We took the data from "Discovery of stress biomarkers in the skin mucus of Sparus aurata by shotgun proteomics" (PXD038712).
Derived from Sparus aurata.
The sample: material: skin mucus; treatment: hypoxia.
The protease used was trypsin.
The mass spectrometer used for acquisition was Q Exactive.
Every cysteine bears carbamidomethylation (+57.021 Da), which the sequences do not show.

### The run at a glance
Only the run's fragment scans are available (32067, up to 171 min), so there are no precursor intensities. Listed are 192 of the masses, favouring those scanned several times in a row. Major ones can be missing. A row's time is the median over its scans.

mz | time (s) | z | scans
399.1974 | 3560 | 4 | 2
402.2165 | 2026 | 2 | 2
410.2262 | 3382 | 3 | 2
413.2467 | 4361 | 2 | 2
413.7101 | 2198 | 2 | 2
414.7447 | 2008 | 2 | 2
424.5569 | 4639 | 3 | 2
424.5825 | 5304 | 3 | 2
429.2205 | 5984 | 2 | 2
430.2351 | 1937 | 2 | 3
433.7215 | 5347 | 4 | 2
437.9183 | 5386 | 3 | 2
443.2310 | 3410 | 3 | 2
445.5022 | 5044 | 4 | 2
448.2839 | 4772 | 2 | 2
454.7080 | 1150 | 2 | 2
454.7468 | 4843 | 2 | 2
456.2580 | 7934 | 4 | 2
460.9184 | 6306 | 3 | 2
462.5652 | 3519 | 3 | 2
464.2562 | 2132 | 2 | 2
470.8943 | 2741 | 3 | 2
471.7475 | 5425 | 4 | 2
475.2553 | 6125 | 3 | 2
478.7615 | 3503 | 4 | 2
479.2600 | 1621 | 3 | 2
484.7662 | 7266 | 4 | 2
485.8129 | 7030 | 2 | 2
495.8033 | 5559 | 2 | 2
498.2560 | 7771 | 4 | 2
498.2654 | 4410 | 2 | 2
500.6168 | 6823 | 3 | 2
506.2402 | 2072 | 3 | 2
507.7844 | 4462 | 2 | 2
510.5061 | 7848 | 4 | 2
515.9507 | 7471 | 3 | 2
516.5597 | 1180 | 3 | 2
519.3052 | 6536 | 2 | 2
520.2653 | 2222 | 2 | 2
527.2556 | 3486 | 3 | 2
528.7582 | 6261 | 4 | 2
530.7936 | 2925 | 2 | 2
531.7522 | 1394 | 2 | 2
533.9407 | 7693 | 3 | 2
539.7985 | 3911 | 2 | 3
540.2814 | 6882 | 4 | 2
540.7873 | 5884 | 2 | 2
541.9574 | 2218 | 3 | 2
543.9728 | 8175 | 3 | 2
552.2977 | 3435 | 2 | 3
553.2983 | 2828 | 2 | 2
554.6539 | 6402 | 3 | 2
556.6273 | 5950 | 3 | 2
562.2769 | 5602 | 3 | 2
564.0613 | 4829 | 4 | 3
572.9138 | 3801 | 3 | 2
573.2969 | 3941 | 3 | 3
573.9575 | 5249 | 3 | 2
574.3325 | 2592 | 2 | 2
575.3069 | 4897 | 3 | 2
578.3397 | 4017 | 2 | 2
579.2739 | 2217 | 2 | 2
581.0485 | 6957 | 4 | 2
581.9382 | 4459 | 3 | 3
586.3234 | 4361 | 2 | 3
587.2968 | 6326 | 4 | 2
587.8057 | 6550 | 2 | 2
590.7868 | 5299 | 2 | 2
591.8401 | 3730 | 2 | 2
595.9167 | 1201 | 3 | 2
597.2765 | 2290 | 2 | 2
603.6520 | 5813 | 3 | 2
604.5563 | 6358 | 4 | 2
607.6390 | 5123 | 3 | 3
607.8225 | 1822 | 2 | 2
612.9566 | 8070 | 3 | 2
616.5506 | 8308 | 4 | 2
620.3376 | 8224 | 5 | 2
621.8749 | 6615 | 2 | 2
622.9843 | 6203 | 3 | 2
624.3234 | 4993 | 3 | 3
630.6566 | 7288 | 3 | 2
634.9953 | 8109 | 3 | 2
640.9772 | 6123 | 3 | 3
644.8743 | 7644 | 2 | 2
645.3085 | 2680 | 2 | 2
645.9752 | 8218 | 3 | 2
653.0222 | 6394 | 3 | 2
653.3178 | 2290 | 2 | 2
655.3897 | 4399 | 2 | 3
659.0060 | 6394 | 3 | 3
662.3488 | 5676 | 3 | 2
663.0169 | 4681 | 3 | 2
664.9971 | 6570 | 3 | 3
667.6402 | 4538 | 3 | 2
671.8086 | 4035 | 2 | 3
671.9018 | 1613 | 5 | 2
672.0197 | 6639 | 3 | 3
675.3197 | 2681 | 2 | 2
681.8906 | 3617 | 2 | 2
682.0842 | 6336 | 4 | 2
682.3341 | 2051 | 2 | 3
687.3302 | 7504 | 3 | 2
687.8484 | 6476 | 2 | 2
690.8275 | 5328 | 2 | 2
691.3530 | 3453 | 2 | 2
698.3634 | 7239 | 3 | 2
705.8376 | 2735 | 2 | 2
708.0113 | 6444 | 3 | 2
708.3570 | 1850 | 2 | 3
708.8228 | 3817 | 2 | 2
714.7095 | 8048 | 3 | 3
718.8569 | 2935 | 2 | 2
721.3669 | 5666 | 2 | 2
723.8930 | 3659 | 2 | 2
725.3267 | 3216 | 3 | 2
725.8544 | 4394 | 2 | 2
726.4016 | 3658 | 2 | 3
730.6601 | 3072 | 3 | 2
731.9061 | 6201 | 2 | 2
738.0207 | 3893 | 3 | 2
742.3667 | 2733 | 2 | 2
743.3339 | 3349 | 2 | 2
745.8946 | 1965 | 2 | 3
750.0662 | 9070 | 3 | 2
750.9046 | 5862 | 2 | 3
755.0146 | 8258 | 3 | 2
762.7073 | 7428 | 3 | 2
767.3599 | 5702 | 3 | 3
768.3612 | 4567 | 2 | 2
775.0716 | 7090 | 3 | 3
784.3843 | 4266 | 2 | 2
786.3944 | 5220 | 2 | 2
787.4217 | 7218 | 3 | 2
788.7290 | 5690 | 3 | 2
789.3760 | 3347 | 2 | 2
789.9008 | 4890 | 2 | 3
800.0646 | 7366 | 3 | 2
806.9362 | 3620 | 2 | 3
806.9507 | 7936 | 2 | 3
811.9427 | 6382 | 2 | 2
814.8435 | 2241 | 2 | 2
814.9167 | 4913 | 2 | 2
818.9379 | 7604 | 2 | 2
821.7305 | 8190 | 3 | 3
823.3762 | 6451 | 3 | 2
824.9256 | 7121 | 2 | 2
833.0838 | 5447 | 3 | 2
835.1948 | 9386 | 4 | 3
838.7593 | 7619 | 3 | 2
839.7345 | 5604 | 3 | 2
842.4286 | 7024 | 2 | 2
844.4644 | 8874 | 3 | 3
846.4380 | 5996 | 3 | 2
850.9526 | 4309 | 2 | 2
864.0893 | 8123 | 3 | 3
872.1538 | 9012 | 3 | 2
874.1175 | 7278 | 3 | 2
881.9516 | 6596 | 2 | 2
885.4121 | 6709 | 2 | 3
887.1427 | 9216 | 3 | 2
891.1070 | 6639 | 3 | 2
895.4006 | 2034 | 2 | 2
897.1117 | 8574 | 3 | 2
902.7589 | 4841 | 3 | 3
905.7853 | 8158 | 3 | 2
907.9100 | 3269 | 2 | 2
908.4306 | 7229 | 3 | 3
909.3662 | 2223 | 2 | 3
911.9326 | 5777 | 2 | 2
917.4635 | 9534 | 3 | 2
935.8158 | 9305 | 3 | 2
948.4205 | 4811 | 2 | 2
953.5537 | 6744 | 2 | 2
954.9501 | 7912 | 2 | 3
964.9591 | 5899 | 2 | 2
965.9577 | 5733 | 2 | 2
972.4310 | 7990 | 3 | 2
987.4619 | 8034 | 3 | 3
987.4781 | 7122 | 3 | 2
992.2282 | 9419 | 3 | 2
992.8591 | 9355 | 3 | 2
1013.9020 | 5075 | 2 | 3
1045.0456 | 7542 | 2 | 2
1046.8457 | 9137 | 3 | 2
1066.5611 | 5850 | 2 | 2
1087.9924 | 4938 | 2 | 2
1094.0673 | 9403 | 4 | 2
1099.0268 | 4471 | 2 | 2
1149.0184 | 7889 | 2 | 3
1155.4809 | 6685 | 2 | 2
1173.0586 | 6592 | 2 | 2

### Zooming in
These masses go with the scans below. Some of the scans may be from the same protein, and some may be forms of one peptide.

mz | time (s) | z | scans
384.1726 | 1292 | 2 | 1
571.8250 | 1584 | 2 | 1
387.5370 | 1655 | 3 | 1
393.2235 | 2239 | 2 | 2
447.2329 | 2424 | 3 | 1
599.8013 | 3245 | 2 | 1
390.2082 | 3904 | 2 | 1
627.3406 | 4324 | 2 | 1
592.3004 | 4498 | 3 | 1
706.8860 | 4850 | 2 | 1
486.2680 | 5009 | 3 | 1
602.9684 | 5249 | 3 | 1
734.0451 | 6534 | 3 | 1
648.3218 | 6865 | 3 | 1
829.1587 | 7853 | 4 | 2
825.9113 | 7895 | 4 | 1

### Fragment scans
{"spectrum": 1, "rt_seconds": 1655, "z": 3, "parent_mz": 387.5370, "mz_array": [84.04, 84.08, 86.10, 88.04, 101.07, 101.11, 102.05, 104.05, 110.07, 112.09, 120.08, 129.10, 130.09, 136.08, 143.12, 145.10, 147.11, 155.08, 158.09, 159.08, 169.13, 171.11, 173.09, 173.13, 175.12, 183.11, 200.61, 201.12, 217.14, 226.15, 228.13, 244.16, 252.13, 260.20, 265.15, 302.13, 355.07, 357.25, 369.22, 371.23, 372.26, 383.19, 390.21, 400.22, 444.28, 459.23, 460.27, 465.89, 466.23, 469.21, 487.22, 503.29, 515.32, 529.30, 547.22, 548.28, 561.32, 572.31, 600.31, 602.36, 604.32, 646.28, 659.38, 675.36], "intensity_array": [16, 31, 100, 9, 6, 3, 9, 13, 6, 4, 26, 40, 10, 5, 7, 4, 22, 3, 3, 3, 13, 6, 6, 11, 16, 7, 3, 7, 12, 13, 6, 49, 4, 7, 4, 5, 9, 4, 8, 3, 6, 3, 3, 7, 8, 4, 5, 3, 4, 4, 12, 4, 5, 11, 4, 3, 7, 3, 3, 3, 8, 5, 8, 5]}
Putative peptide: VKGDMDASLPK
Probability: 0.99
From: AHNAK nucleoprotein (AHNAK, A0A671VWS5)
Annotation: 147.11 = y1+ +K | 244.16 = y2+ +P | 357.25 = y3+ +L | 444.28 = y4+ +S | 515.32 = y5+ +A | 400.22 = b4+ | 200.61 = b4++ | 646.28 = b6+ +MD | 129.10 = y1-H2O+ | 130.09 = y1-NH3+ | 226.15 = y2-H2O+ | 383.19 = b4-NH3+ | 84.08 = imm K-NH3 | 86.10 = imm L/I | 88.04 = imm D | 101.11 = imm K | 104.05 = imm M

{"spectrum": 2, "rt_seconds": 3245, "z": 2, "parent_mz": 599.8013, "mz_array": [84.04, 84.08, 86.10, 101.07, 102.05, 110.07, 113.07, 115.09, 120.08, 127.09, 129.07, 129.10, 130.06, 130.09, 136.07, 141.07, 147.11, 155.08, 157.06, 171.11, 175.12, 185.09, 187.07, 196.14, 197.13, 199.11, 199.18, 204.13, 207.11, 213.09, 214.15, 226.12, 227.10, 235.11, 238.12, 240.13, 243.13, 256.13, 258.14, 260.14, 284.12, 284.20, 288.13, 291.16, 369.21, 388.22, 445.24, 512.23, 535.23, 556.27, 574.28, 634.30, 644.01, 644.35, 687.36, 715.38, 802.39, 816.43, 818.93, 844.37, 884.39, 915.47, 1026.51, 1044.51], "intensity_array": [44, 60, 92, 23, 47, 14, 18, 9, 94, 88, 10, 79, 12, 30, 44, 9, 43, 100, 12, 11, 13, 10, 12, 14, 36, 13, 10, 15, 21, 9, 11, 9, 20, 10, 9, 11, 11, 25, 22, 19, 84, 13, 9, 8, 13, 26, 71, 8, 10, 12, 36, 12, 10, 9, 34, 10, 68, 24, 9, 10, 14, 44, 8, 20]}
Putative peptide: GPEIDIEGPSGK
Probability: 0.50
Runners-up: GPELDIEGPSGK - 0.50
Mass alone cannot separate the I and L versions.
From: AHNAK nucleoprotein (AHNAK, A0A671VWS5)
Annotation (top candidate): 147.11 = y1+ +K | 204.13 = y2+ +G | 291.16 = y3+ +S | 388.22 = y4+ +P | 445.24 = y5+ +G | 574.28 = y6+ +E | 687.36 = y7+ +I | 802.39 = y8+ +D | 915.47 = y9+ +I | 1044.51 = y10+ +E | 155.08 = b2+ +GP | 284.12 = b3+ +E | 512.23 = b5+ +ID | 129.10 = y1-H2O+ | 130.09 = y1-NH3+ | 556.27 = y6-H2O+ | 1026.51 = y10-H2O+ | 127.09 = a2+ | 256.13 = a3+ | 185.09 = internal PS | 187.07 = internal EG | 199.11 = internal PE-CO | 227.10 = internal PE | 243.13 = internal EI | 84.04 = imm E-H2O | 84.08 = imm K-NH3 | 86.10 = imm L/I | 102.05 = imm E

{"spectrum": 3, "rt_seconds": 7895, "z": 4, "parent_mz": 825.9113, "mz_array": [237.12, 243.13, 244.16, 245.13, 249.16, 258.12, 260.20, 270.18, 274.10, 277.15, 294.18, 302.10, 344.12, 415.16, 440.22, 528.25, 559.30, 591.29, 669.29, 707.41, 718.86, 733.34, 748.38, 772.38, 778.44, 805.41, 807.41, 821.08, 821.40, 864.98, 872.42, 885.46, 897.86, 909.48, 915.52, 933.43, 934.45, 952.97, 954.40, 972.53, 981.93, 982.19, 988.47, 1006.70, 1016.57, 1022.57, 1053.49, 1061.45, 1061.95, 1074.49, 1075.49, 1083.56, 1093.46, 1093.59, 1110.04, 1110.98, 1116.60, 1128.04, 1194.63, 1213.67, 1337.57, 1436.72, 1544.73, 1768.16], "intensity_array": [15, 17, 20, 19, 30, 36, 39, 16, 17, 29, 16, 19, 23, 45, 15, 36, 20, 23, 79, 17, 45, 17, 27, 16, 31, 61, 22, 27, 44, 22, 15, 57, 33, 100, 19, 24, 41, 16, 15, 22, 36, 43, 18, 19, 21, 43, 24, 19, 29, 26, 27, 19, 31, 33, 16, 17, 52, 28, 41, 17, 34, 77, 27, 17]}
Putative peptide: VKGDVDASLPTIEGDMKGPEVDIEGPEFDIK
Probability: 0.90
From: AHNAK nucleoprotein (AHNAK, A0A671VWS5)
Annotation: 260.20 = y2+ +IK | 748.38 = y6+ | 805.41 = y7+ +G | 934.45 = y8+ +E | 1544.73 = y14+ | 988.47 = y18++ | 772.38 = b8+ | 885.46 = b9+ +L | 1083.56 = b11+ +PT | 821.40 = prec-H2O++++

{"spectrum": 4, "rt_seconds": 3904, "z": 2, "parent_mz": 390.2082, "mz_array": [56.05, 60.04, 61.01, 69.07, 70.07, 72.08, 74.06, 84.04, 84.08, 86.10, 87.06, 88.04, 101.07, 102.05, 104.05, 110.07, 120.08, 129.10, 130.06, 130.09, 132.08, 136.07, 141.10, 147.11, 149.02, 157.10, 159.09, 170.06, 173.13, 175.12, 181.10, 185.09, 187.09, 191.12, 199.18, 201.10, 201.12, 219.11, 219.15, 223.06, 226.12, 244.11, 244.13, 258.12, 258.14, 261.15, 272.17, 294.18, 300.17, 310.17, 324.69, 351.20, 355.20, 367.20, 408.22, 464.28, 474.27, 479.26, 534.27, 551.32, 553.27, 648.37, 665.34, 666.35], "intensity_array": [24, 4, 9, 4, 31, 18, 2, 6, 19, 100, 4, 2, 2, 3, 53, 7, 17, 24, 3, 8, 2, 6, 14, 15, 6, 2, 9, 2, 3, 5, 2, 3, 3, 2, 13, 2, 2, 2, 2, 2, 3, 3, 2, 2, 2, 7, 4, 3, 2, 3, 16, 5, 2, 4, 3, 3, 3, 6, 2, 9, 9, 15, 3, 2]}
Putative peptide: MPSLGFK
Probability: 0.99
From: AHNAK nucleoprotein (AHNAK, A0A671VWS5)
Annotation: 147.11 = y1+ +K | 294.18 = y2+ +F | 351.20 = y3+ +G | 464.28 = y4+ +L | 551.32 = y5+ +S | 648.37 = y6+ +P | 324.69 = y6++ | 129.10 = y1-H2O+ | 130.09 = y1-NH3+ | 201.10 = a2+ | 157.10 = internal PS-CO | 173.13 = internal SL-CO | 185.09 = internal PS | 201.12 = internal SL | 258.14 = internal SLG | 355.20 = internal PSLG | 60.04 = imm S | 70.07 = imm P | 84.08 = imm K-NH3 | 86.10 = imm L/I | 104.05 = imm M | 120.08 = imm F

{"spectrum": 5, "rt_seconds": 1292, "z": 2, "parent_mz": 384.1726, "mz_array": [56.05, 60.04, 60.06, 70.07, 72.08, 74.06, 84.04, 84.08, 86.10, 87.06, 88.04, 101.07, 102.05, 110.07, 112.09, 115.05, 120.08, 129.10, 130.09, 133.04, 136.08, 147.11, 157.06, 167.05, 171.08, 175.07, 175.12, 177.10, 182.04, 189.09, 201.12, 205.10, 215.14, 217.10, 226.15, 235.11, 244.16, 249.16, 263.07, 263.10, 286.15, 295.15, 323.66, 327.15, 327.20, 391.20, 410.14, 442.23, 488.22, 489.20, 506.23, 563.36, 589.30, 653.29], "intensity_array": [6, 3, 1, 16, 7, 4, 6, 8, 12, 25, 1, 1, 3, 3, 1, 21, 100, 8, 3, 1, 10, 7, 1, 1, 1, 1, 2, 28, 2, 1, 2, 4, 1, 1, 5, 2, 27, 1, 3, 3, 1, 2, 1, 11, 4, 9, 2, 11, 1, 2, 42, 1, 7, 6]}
Putative peptide: GGFDM[+15.9949]PK
Probability: 0.99
From: AHNAK nucleoprotein (AHNAK, A0A671VWS5)
Annotation: 147.11 = y1+ +K | 244.16 = y2+ +P | 391.20 = y3+ +M[+15.9949] | 506.23 = y4+ +D | 653.29 = y5+ +F | 327.15 = y5++ | 115.05 = b2+ +GG | 129.10 = y1-H2O+ | 130.09 = y1-NH3+ | 226.15 = y2-H2O+ | 327.20 = y3-CH4SO+ | 442.23 = y4-CH4SO+ | 488.22 = y4-H2O+ | 489.20 = y4-NH3+ | 589.30 = y5-CH4SO+ | 295.15 = y5-CH4SO++ | 87.06 = a2+ | 177.10 = internal GF-CO | 205.10 = internal GF | 235.11 = internal FD-CO | 263.07 = internal DM[+15.9949] | 263.10 = internal FD | 410.14 = internal FDM[+15.9949] | 70.07 = imm P | 84.08 = imm K-NH3 | 88.04 = imm D | 120.08 = imm F

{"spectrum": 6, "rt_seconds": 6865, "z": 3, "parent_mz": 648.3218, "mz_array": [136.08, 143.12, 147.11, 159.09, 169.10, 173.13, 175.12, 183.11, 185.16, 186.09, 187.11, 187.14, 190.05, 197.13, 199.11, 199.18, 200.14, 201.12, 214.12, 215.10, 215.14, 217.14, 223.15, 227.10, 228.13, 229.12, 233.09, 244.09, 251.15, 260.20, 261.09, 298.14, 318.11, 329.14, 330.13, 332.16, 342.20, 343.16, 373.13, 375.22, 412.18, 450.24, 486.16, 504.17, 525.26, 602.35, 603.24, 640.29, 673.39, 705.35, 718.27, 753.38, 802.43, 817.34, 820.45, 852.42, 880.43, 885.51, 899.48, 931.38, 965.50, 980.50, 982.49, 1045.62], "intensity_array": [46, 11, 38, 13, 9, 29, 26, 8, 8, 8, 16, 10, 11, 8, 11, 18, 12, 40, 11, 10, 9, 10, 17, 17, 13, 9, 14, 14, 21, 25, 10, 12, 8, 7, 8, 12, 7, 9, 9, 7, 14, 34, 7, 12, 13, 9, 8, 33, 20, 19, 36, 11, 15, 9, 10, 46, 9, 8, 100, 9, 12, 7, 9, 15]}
Putative peptide: MEGADVDVNLPEANIDIK
Probability: 0.99
From: AHNAK nucleoprotein (AHNAK, A0A671VWS5)
Annotation: 147.11 = y1+ +K | 260.20 = y2+ +I | 375.22 = y3+ +D | 602.35 = y5+ +NI | 673.39 = y6+ +A | 802.43 = y7+ +E | 899.48 = y8+ +P | 450.24 = y8++ | 261.09 = b2+ +ME | 318.11 = b3+ +G | 504.17 = b5+ +AD | 603.24 = b6+ +V | 718.27 = b7+ +D | 817.34 = b8+ +V | 931.38 = b9+ +N | 486.16 = b5-H2O+ | 233.09 = a2+ | 244.09 = internal GAD | 298.14 = internal PEA | 329.14 = internal DVN | 330.13 = internal DVD | 342.20 = internal IDI | 343.16 = internal NID | 373.13 = internal EGAD | 412.18 = internal PEAN | 525.26 = internal PEANI | 640.29 = internal PEANID

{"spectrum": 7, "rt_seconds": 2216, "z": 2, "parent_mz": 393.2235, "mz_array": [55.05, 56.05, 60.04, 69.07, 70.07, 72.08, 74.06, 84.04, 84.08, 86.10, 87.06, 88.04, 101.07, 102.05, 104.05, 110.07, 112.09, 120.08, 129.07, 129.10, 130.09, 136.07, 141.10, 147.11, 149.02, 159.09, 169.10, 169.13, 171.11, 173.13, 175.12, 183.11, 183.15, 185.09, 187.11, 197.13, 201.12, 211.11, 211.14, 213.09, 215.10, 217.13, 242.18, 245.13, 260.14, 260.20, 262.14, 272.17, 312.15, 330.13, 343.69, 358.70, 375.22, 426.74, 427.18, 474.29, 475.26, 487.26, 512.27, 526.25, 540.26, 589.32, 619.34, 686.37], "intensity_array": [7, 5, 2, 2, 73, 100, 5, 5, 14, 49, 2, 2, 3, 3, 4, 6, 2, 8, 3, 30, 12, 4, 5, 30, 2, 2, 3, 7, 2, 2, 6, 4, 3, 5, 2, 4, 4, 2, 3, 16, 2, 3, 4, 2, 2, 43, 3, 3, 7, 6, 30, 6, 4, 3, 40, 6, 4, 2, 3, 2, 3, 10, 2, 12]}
Putative peptide: VPDVDIK
Probability: 0.99
From: AHNAK nucleoprotein (AHNAK, A0A671VWS5)
Annotation: 147.11 = y1+ +K | 260.20 = y2+ +I | 375.22 = y3+ +D | 474.29 = y4+ +V | 589.32 = y5+ +D | 686.37 = y6+ +P | 343.69 = y6++ | 197.13 = b2+ +VP | 312.15 = b3+ +D | 526.25 = b5+ +VD | 129.10 = y1-H2O+ | 130.09 = y1-NH3+ | 242.18 = y2-H2O+ | 169.13 = a2+ | 185.09 = internal PD-CO | 187.11 = internal DV-CO | 213.09 = internal PD | 215.10 = internal DV | 330.13 = internal DVD | 427.18 = internal PDVD | 540.26 = internal PDVDI | 70.07 = imm P | 72.08 = imm V | 84.08 = imm K-NH3 | 86.10 = imm L/I | 88.04 = imm D

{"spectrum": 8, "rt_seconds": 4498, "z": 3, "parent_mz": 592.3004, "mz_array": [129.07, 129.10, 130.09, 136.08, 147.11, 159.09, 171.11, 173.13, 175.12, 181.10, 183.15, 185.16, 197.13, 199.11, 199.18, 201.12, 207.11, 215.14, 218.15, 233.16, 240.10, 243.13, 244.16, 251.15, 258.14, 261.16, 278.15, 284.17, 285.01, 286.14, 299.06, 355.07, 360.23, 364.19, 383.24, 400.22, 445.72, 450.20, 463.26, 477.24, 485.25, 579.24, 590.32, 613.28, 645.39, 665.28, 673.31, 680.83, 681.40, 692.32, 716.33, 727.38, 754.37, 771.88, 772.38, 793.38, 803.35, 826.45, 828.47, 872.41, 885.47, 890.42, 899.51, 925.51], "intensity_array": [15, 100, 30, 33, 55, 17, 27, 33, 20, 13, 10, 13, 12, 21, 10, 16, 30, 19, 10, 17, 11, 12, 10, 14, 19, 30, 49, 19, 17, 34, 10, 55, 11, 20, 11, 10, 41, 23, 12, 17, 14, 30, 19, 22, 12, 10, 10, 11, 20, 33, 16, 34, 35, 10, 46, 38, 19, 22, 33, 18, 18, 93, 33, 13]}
Putative peptide: VKGDVDASLPTIEGDMK
Probability: 0.99
From: AHNAK nucleoprotein (AHNAK, A0A671VWS5)
Annotation: 147.11 = y1+ +K | 278.15 = y2+ +M | 450.20 = y4+ +GD | 579.24 = y5+ +E | 692.32 = y6+ +I | 793.38 = y7+ +T | 890.42 = y8+ +P | 445.72 = y8++ | 400.22 = b4+ | 772.38 = b8+ | 885.47 = b9+ +L | 129.10 = y1-H2O+ | 130.09 = y1-NH3+ | 872.41 = y8-H2O+ | 754.37 = b8-H2O+ | 286.14 = internal VDA | 613.28 = internal PTIEGD

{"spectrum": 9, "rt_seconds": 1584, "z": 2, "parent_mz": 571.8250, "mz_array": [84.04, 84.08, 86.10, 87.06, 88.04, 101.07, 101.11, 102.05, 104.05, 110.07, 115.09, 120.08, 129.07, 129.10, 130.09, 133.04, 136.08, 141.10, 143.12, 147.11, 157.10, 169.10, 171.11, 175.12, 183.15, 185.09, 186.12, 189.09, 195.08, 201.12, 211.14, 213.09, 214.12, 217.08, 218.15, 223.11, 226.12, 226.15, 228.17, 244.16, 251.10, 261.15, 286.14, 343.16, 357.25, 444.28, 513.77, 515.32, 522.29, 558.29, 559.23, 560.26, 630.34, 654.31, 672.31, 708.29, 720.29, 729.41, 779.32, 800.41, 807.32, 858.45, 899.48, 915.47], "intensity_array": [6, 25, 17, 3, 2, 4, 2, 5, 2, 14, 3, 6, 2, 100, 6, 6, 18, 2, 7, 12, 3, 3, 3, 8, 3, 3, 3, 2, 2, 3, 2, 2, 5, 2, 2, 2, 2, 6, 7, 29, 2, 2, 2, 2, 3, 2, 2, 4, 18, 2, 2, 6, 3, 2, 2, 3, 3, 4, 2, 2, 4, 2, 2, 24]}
Putative peptide: VKGEVDASLPK
Probability: 0.99
From: AHNAK nucleoprotein (AHNAK, A0A671VWS5)
Annotation: 147.11 = y1+ +K | 244.16 = y2+ +P | 357.25 = y3+ +L | 444.28 = y4+ +S | 515.32 = y5+ +A | 630.34 = y6+ +D | 729.41 = y7+ +V | 858.45 = y8+ +E | 915.47 = y9+ +G | 522.29 = y10++ +K | 228.17 = b2+ +VK | 899.48 = b9+ | 129.10 = y1-H2O+ | 130.09 = y1-NH3+ | 226.15 = y2-H2O+ | 513.77 = y10-NH3++ | 211.14 = b2-NH3+ | 286.14 = internal GEV | 84.04 = imm E-H2O | 84.08 = imm K-NH3 | 86.10 = imm L/I | 88.04 = imm D | 101.11 = imm K | 102.05 = imm E

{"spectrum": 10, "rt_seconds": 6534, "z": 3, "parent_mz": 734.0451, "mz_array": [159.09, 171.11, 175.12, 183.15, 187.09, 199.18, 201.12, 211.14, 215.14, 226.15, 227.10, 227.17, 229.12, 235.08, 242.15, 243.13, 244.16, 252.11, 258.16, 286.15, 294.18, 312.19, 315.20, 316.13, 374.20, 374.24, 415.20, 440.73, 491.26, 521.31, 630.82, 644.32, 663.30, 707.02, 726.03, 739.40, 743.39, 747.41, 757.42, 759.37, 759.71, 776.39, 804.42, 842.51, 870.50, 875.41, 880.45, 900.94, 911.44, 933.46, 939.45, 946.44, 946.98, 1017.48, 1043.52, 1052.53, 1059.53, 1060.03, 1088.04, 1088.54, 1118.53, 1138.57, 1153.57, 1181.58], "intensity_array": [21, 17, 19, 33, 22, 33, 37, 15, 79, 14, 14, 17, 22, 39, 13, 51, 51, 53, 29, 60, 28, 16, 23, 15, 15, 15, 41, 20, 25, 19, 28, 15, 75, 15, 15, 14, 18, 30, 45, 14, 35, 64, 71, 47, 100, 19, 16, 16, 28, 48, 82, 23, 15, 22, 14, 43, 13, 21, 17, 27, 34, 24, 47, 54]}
Putative peptide: IEGDLKGPEVDIEGPEFNIK at M+1
Probability: 0.90
From: AHNAK nucleoprotein (AHNAK, A0A671VWS5)
Annotation: 374.24 = y3+ +NIK | 521.31 = y4+ +F | 747.41 = y6+ +PE | 374.20 = y6++ | 804.42 = y7+ +G | 933.46 = y8+ +E | 630.82 = y11++ +VDI | 1043.52 = y19++ | 243.13 = b2+ +IE | 1153.57 = b11+ | 215.14 = a2+

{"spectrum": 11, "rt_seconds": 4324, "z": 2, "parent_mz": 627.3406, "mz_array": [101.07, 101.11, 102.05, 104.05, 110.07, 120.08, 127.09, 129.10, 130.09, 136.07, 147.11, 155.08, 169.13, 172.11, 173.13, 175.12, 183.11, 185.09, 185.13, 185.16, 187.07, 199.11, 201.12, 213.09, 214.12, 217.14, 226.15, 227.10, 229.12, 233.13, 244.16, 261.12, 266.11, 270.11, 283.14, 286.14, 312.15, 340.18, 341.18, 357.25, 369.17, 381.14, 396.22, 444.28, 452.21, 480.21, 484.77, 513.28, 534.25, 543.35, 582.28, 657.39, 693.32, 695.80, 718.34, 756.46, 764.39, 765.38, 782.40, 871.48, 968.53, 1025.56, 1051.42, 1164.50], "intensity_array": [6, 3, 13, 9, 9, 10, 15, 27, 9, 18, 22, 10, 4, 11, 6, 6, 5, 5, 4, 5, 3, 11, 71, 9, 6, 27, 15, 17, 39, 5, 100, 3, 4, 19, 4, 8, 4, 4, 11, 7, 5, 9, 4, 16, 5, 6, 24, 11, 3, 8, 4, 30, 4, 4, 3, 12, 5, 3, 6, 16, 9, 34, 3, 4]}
Putative peptide: VEGPDVNVSLPK
Probability: 0.99
From: AHNAK nucleoprotein (AHNAK, A0A671VWS5)
Annotation: 147.11 = y1+ +K | 244.16 = y2+ +P | 357.25 = y3+ +L | 444.28 = y4+ +S | 543.35 = y5+ +V | 657.39 = y6+ +N | 756.46 = y7+ +V | 871.48 = y8+ +D | 968.53 = y9+ +P | 484.77 = y9++ | 1025.56 = y10+ +G | 513.28 = y10++ | 229.12 = b2+ +VE | 286.14 = b3+ +G | 129.10 = y1-H2O+ | 130.09 = y1-NH3+ | 226.15 = y2-H2O+ | 480.21 = b5-H2O+ | 693.32 = b7-H2O+ | 201.12 = a2+ | 127.09 = internal GP-CO | 155.08 = internal GP | 185.09 = internal PD-CO | 187.07 = internal EG | 213.09 = internal PD | 214.12 = internal VN | 270.11 = internal GPD | 312.15 = internal PDV | 369.17 = internal GPDV | 101.11 = imm K | 102.05 = imm E

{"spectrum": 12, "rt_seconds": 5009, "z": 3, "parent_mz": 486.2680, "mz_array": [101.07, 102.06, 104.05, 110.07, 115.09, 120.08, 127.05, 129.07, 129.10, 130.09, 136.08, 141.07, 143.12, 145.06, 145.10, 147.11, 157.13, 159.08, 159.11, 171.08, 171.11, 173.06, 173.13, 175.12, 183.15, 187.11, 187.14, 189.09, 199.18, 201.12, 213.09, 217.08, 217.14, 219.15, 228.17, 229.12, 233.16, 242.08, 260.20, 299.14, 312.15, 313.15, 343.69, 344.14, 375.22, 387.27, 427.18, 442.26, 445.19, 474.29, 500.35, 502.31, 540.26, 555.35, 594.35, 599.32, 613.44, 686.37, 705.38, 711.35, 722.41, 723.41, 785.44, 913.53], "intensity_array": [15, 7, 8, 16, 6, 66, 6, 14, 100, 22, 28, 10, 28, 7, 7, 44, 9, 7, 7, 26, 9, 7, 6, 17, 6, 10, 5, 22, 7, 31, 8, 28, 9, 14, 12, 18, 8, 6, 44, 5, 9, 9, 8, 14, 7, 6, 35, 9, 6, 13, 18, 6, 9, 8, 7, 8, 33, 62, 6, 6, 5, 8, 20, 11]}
Against scan 7, the neutral mass is about 671.35 Da heavier. The peaks in common include that scan's y1+, y2+, y3+, y4+, y6+ and y6++.
Putative peptide: TDIDVKVPDVDIK
Probability: 0.99
From: AHNAK nucleoprotein (AHNAK, A0A671VWS5)
Annotation: 147.11 = y1+ +K | 260.20 = y2+ +I | 375.22 = y3+ +D | 474.29 = y4+ +V | 686.37 = y6+ +PD | 343.69 = y6++ | 785.44 = y7+ +V | 913.53 = y8+ +K | 217.08 = b2+ +TD | 445.19 = b4+ +ID | 129.10 = y1-H2O+ | 130.09 = y1-NH3+ | 312.15 = b3-H2O+ | 427.18 = b4-H2O+ | 189.09 = a2+ | 344.14 = internal DID | 442.26 = internal DVKV | 540.26 = internal PDVDI

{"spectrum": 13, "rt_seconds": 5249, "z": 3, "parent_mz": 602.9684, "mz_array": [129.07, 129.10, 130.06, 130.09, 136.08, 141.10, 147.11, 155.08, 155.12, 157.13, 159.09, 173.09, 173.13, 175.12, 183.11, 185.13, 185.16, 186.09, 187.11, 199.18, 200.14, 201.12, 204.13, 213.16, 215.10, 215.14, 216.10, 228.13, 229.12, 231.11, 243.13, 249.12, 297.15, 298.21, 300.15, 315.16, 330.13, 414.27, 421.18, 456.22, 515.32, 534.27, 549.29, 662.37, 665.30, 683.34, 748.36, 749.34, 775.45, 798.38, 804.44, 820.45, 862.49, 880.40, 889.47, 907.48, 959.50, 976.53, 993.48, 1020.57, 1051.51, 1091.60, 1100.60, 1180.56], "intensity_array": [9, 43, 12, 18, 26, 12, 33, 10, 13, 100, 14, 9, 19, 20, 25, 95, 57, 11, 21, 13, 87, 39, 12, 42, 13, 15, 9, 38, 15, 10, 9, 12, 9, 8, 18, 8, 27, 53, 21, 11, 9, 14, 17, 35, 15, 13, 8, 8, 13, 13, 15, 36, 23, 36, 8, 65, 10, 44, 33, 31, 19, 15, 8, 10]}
Putative peptide: AIDVDIEGPDVNIDGHK
Probability: 0.90
From: AHNAK nucleoprotein (AHNAK, A0A671VWS5)
Annotation: 147.11 = y1+ +K | 456.22 = y4+ +DGH | 683.34 = y6+ +NI | 1051.51 = y10+ | 1180.56 = y11+ +E | 185.13 = b2+ +AI | 300.15 = b3+ +D | 129.10 = y1-H2O+ | 130.09 = y1-NH3+ | 157.13 = a2+ | 330.13 = internal DVD

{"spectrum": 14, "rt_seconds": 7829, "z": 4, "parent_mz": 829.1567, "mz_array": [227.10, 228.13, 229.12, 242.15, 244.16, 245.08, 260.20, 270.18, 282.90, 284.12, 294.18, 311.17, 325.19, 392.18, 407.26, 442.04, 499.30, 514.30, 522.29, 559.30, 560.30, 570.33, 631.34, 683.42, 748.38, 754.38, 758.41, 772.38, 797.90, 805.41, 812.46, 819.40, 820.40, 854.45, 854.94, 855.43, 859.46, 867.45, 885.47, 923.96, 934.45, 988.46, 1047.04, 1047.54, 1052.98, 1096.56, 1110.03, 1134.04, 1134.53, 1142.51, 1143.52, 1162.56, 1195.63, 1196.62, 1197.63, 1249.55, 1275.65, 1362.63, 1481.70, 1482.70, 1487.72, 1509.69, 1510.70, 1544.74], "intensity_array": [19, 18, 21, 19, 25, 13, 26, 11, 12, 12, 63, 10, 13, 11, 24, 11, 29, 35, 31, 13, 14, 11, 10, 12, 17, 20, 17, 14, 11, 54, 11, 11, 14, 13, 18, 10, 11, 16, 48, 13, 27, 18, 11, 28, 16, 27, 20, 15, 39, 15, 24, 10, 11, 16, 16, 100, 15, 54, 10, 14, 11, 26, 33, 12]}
Putative peptide: VKGDVDASLPNIEGDMKGPEVDIEGPEFDIK
Probability: 0.99
From: AHNAK nucleoprotein (AHNAK, A0A671VWS5)
Annotation: 260.20 = y2+ +IK | 522.29 = y4+ +FD | 748.38 = y6+ +PE | 805.41 = y7+ +G | 934.45 = y8+ +E | 1047.54 = y9+ +I | 1162.56 = y10+ +D | 1487.72 = y13+ +PEV | 1544.74 = y14+ +G | 988.46 = y18++ | 1052.98 = y19++ +E | 772.38 = b8+ | 885.47 = b9+ +L | 1096.56 = b11+ +PN | 1134.04 = b22++ | 754.38 = b8-H2O+ | 867.45 = b9-H2O+ | 284.12 = internal GPE | 325.19 = internal LPN | 1134.53 = b22++ iso1

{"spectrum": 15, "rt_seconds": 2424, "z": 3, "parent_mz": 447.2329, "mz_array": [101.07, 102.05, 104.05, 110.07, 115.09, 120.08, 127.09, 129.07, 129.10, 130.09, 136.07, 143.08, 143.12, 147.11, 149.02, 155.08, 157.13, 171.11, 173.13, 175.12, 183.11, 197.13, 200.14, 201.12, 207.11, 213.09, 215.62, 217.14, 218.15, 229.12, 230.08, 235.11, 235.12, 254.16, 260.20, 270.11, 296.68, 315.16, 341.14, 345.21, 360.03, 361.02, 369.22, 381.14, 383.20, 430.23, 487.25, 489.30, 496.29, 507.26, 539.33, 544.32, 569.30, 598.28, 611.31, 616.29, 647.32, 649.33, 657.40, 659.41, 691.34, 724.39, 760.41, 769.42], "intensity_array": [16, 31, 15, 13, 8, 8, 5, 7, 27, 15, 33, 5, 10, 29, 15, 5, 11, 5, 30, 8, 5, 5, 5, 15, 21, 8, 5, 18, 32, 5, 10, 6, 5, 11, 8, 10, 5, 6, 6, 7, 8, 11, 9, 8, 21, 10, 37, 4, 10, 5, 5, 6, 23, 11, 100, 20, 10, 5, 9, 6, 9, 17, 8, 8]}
Putative peptide: RPEIDIEGPDAK
Probability: 0.99
From: AHNAK nucleoprotein (AHNAK, A0A671VWS5)
Annotation: 147.11 = y1+ +K | 218.15 = y2+ +A | 430.23 = y4+ +PD | 215.62 = y4++ | 487.25 = y5+ +G | 616.29 = y6+ +E | 254.16 = b2+ +RP | 383.20 = b3+ +E | 496.29 = b4+ +I | 611.31 = b5+ +D | 724.39 = b6+ +I | 129.10 = y1-H2O+ | 130.09 = y1-NH3+ | 200.14 = y2-H2O+ | 201.12 = y2-NH3+ | 315.16 = y3-H2O+ | 598.28 = y6-H2O+ | 270.11 = internal GPD | 341.14 = internal GPDA | 102.05 = imm E

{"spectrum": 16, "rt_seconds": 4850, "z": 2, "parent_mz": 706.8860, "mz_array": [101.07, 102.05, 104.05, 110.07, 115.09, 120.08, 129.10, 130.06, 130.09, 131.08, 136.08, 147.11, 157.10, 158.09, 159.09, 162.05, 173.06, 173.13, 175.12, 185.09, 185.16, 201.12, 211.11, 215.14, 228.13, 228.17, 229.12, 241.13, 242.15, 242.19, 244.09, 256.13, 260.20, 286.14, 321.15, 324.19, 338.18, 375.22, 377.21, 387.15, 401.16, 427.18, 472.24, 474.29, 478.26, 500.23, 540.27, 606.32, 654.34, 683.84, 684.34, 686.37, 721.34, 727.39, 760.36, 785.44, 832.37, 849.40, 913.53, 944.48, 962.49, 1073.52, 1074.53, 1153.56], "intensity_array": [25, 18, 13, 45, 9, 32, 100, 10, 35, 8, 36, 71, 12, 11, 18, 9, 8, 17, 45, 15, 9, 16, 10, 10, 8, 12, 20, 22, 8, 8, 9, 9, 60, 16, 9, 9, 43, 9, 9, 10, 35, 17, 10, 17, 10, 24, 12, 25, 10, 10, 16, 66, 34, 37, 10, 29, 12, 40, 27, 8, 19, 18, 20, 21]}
Compared with scan 7, the neutral mass is about 627.32 Da heavier. Shared peaks include that scan's y1+, y2+, y3+, y4+ and y6+. Moved by the same mass: scan 7's b5+ to 1153.56 (b11+ here).
Putative peptide: GDIDVKVPDVDIK
Probability: 0.99
From: AHNAK nucleoprotein (AHNAK, A0A671VWS5)
Annotation: 147.11 = y1+ +K | 260.20 = y2+ +I | 375.22 = y3+ +D | 474.29 = y4+ +V | 686.37 = y6+ +PD | 785.44 = y7+ +V | 913.53 = y8+ +K | 173.06 = b2+ +GD | 286.14 = b3+ +I | 401.16 = b4+ +D | 500.23 = b5+ +V | 727.39 = b7+ +KV | 1153.56 = b11+ | 129.10 = y1-H2O+ | 130.09 = y1-NH3+ | 242.19 = y2-H2O+ | 427.18 = internal PDVD | 540.27 = internal PDVDI

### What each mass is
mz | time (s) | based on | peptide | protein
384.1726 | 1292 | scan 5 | GGFDM[+15.9949]PK | AHNAK
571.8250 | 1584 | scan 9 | VKGEVDASLPK | AHNAK
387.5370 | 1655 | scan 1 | VKGDMDASLPK | AHNAK
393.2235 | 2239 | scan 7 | VPDVDIK | AHNAK
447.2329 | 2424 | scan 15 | RPEIDIEGPDAK | AHNAK
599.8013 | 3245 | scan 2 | GPEIDIEGPSGK (I or L uncertain) | AHNAK
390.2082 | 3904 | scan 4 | MPSLGFK | AHNAK
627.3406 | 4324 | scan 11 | VEGPDVNVSLPK | AHNAK
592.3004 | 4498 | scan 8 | VKGDVDASLPTIEGDMK | AHNAK
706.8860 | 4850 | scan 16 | GDIDVKVPDVDIK | AHNAK
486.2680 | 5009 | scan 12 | TDIDVKVPDVDIK | AHNAK
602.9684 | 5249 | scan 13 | AIDVDIEGPDVNIDGHK | AHNAK
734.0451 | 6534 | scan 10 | IEGDLKGPEVDIEGPEFNIK at M+1 | AHNAK
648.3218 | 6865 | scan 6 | MEGADVDVNLPEANIDIK | AHNAK
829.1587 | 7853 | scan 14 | VKGDVDASLPNIEGDMKGPEVDIEGPEFDIK | AHNAK
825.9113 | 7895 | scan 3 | VKGDVDASLPTIEGDMKGPEVDIEGPEFDIK | AHNAK

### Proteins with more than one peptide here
- Scans 1, 2, 3, 4, 5, 6, 7, 8, 9, 10, 11, 12, 13, 14, 15 and 16: 16 peptides of AHNAK nucleoprotein (AHNAK, A0A671VWS5). These scans cover residues 1141-1152, 1182-1192, 1272-1278, 1603-1619, 1996-2013, 2246-2258, 2472-2483, 2810-2816, 3656-3675, 4056-4086, 4294-4324, 4478-4490, 4651-4661 and 5327-5338 of its 6582 residues.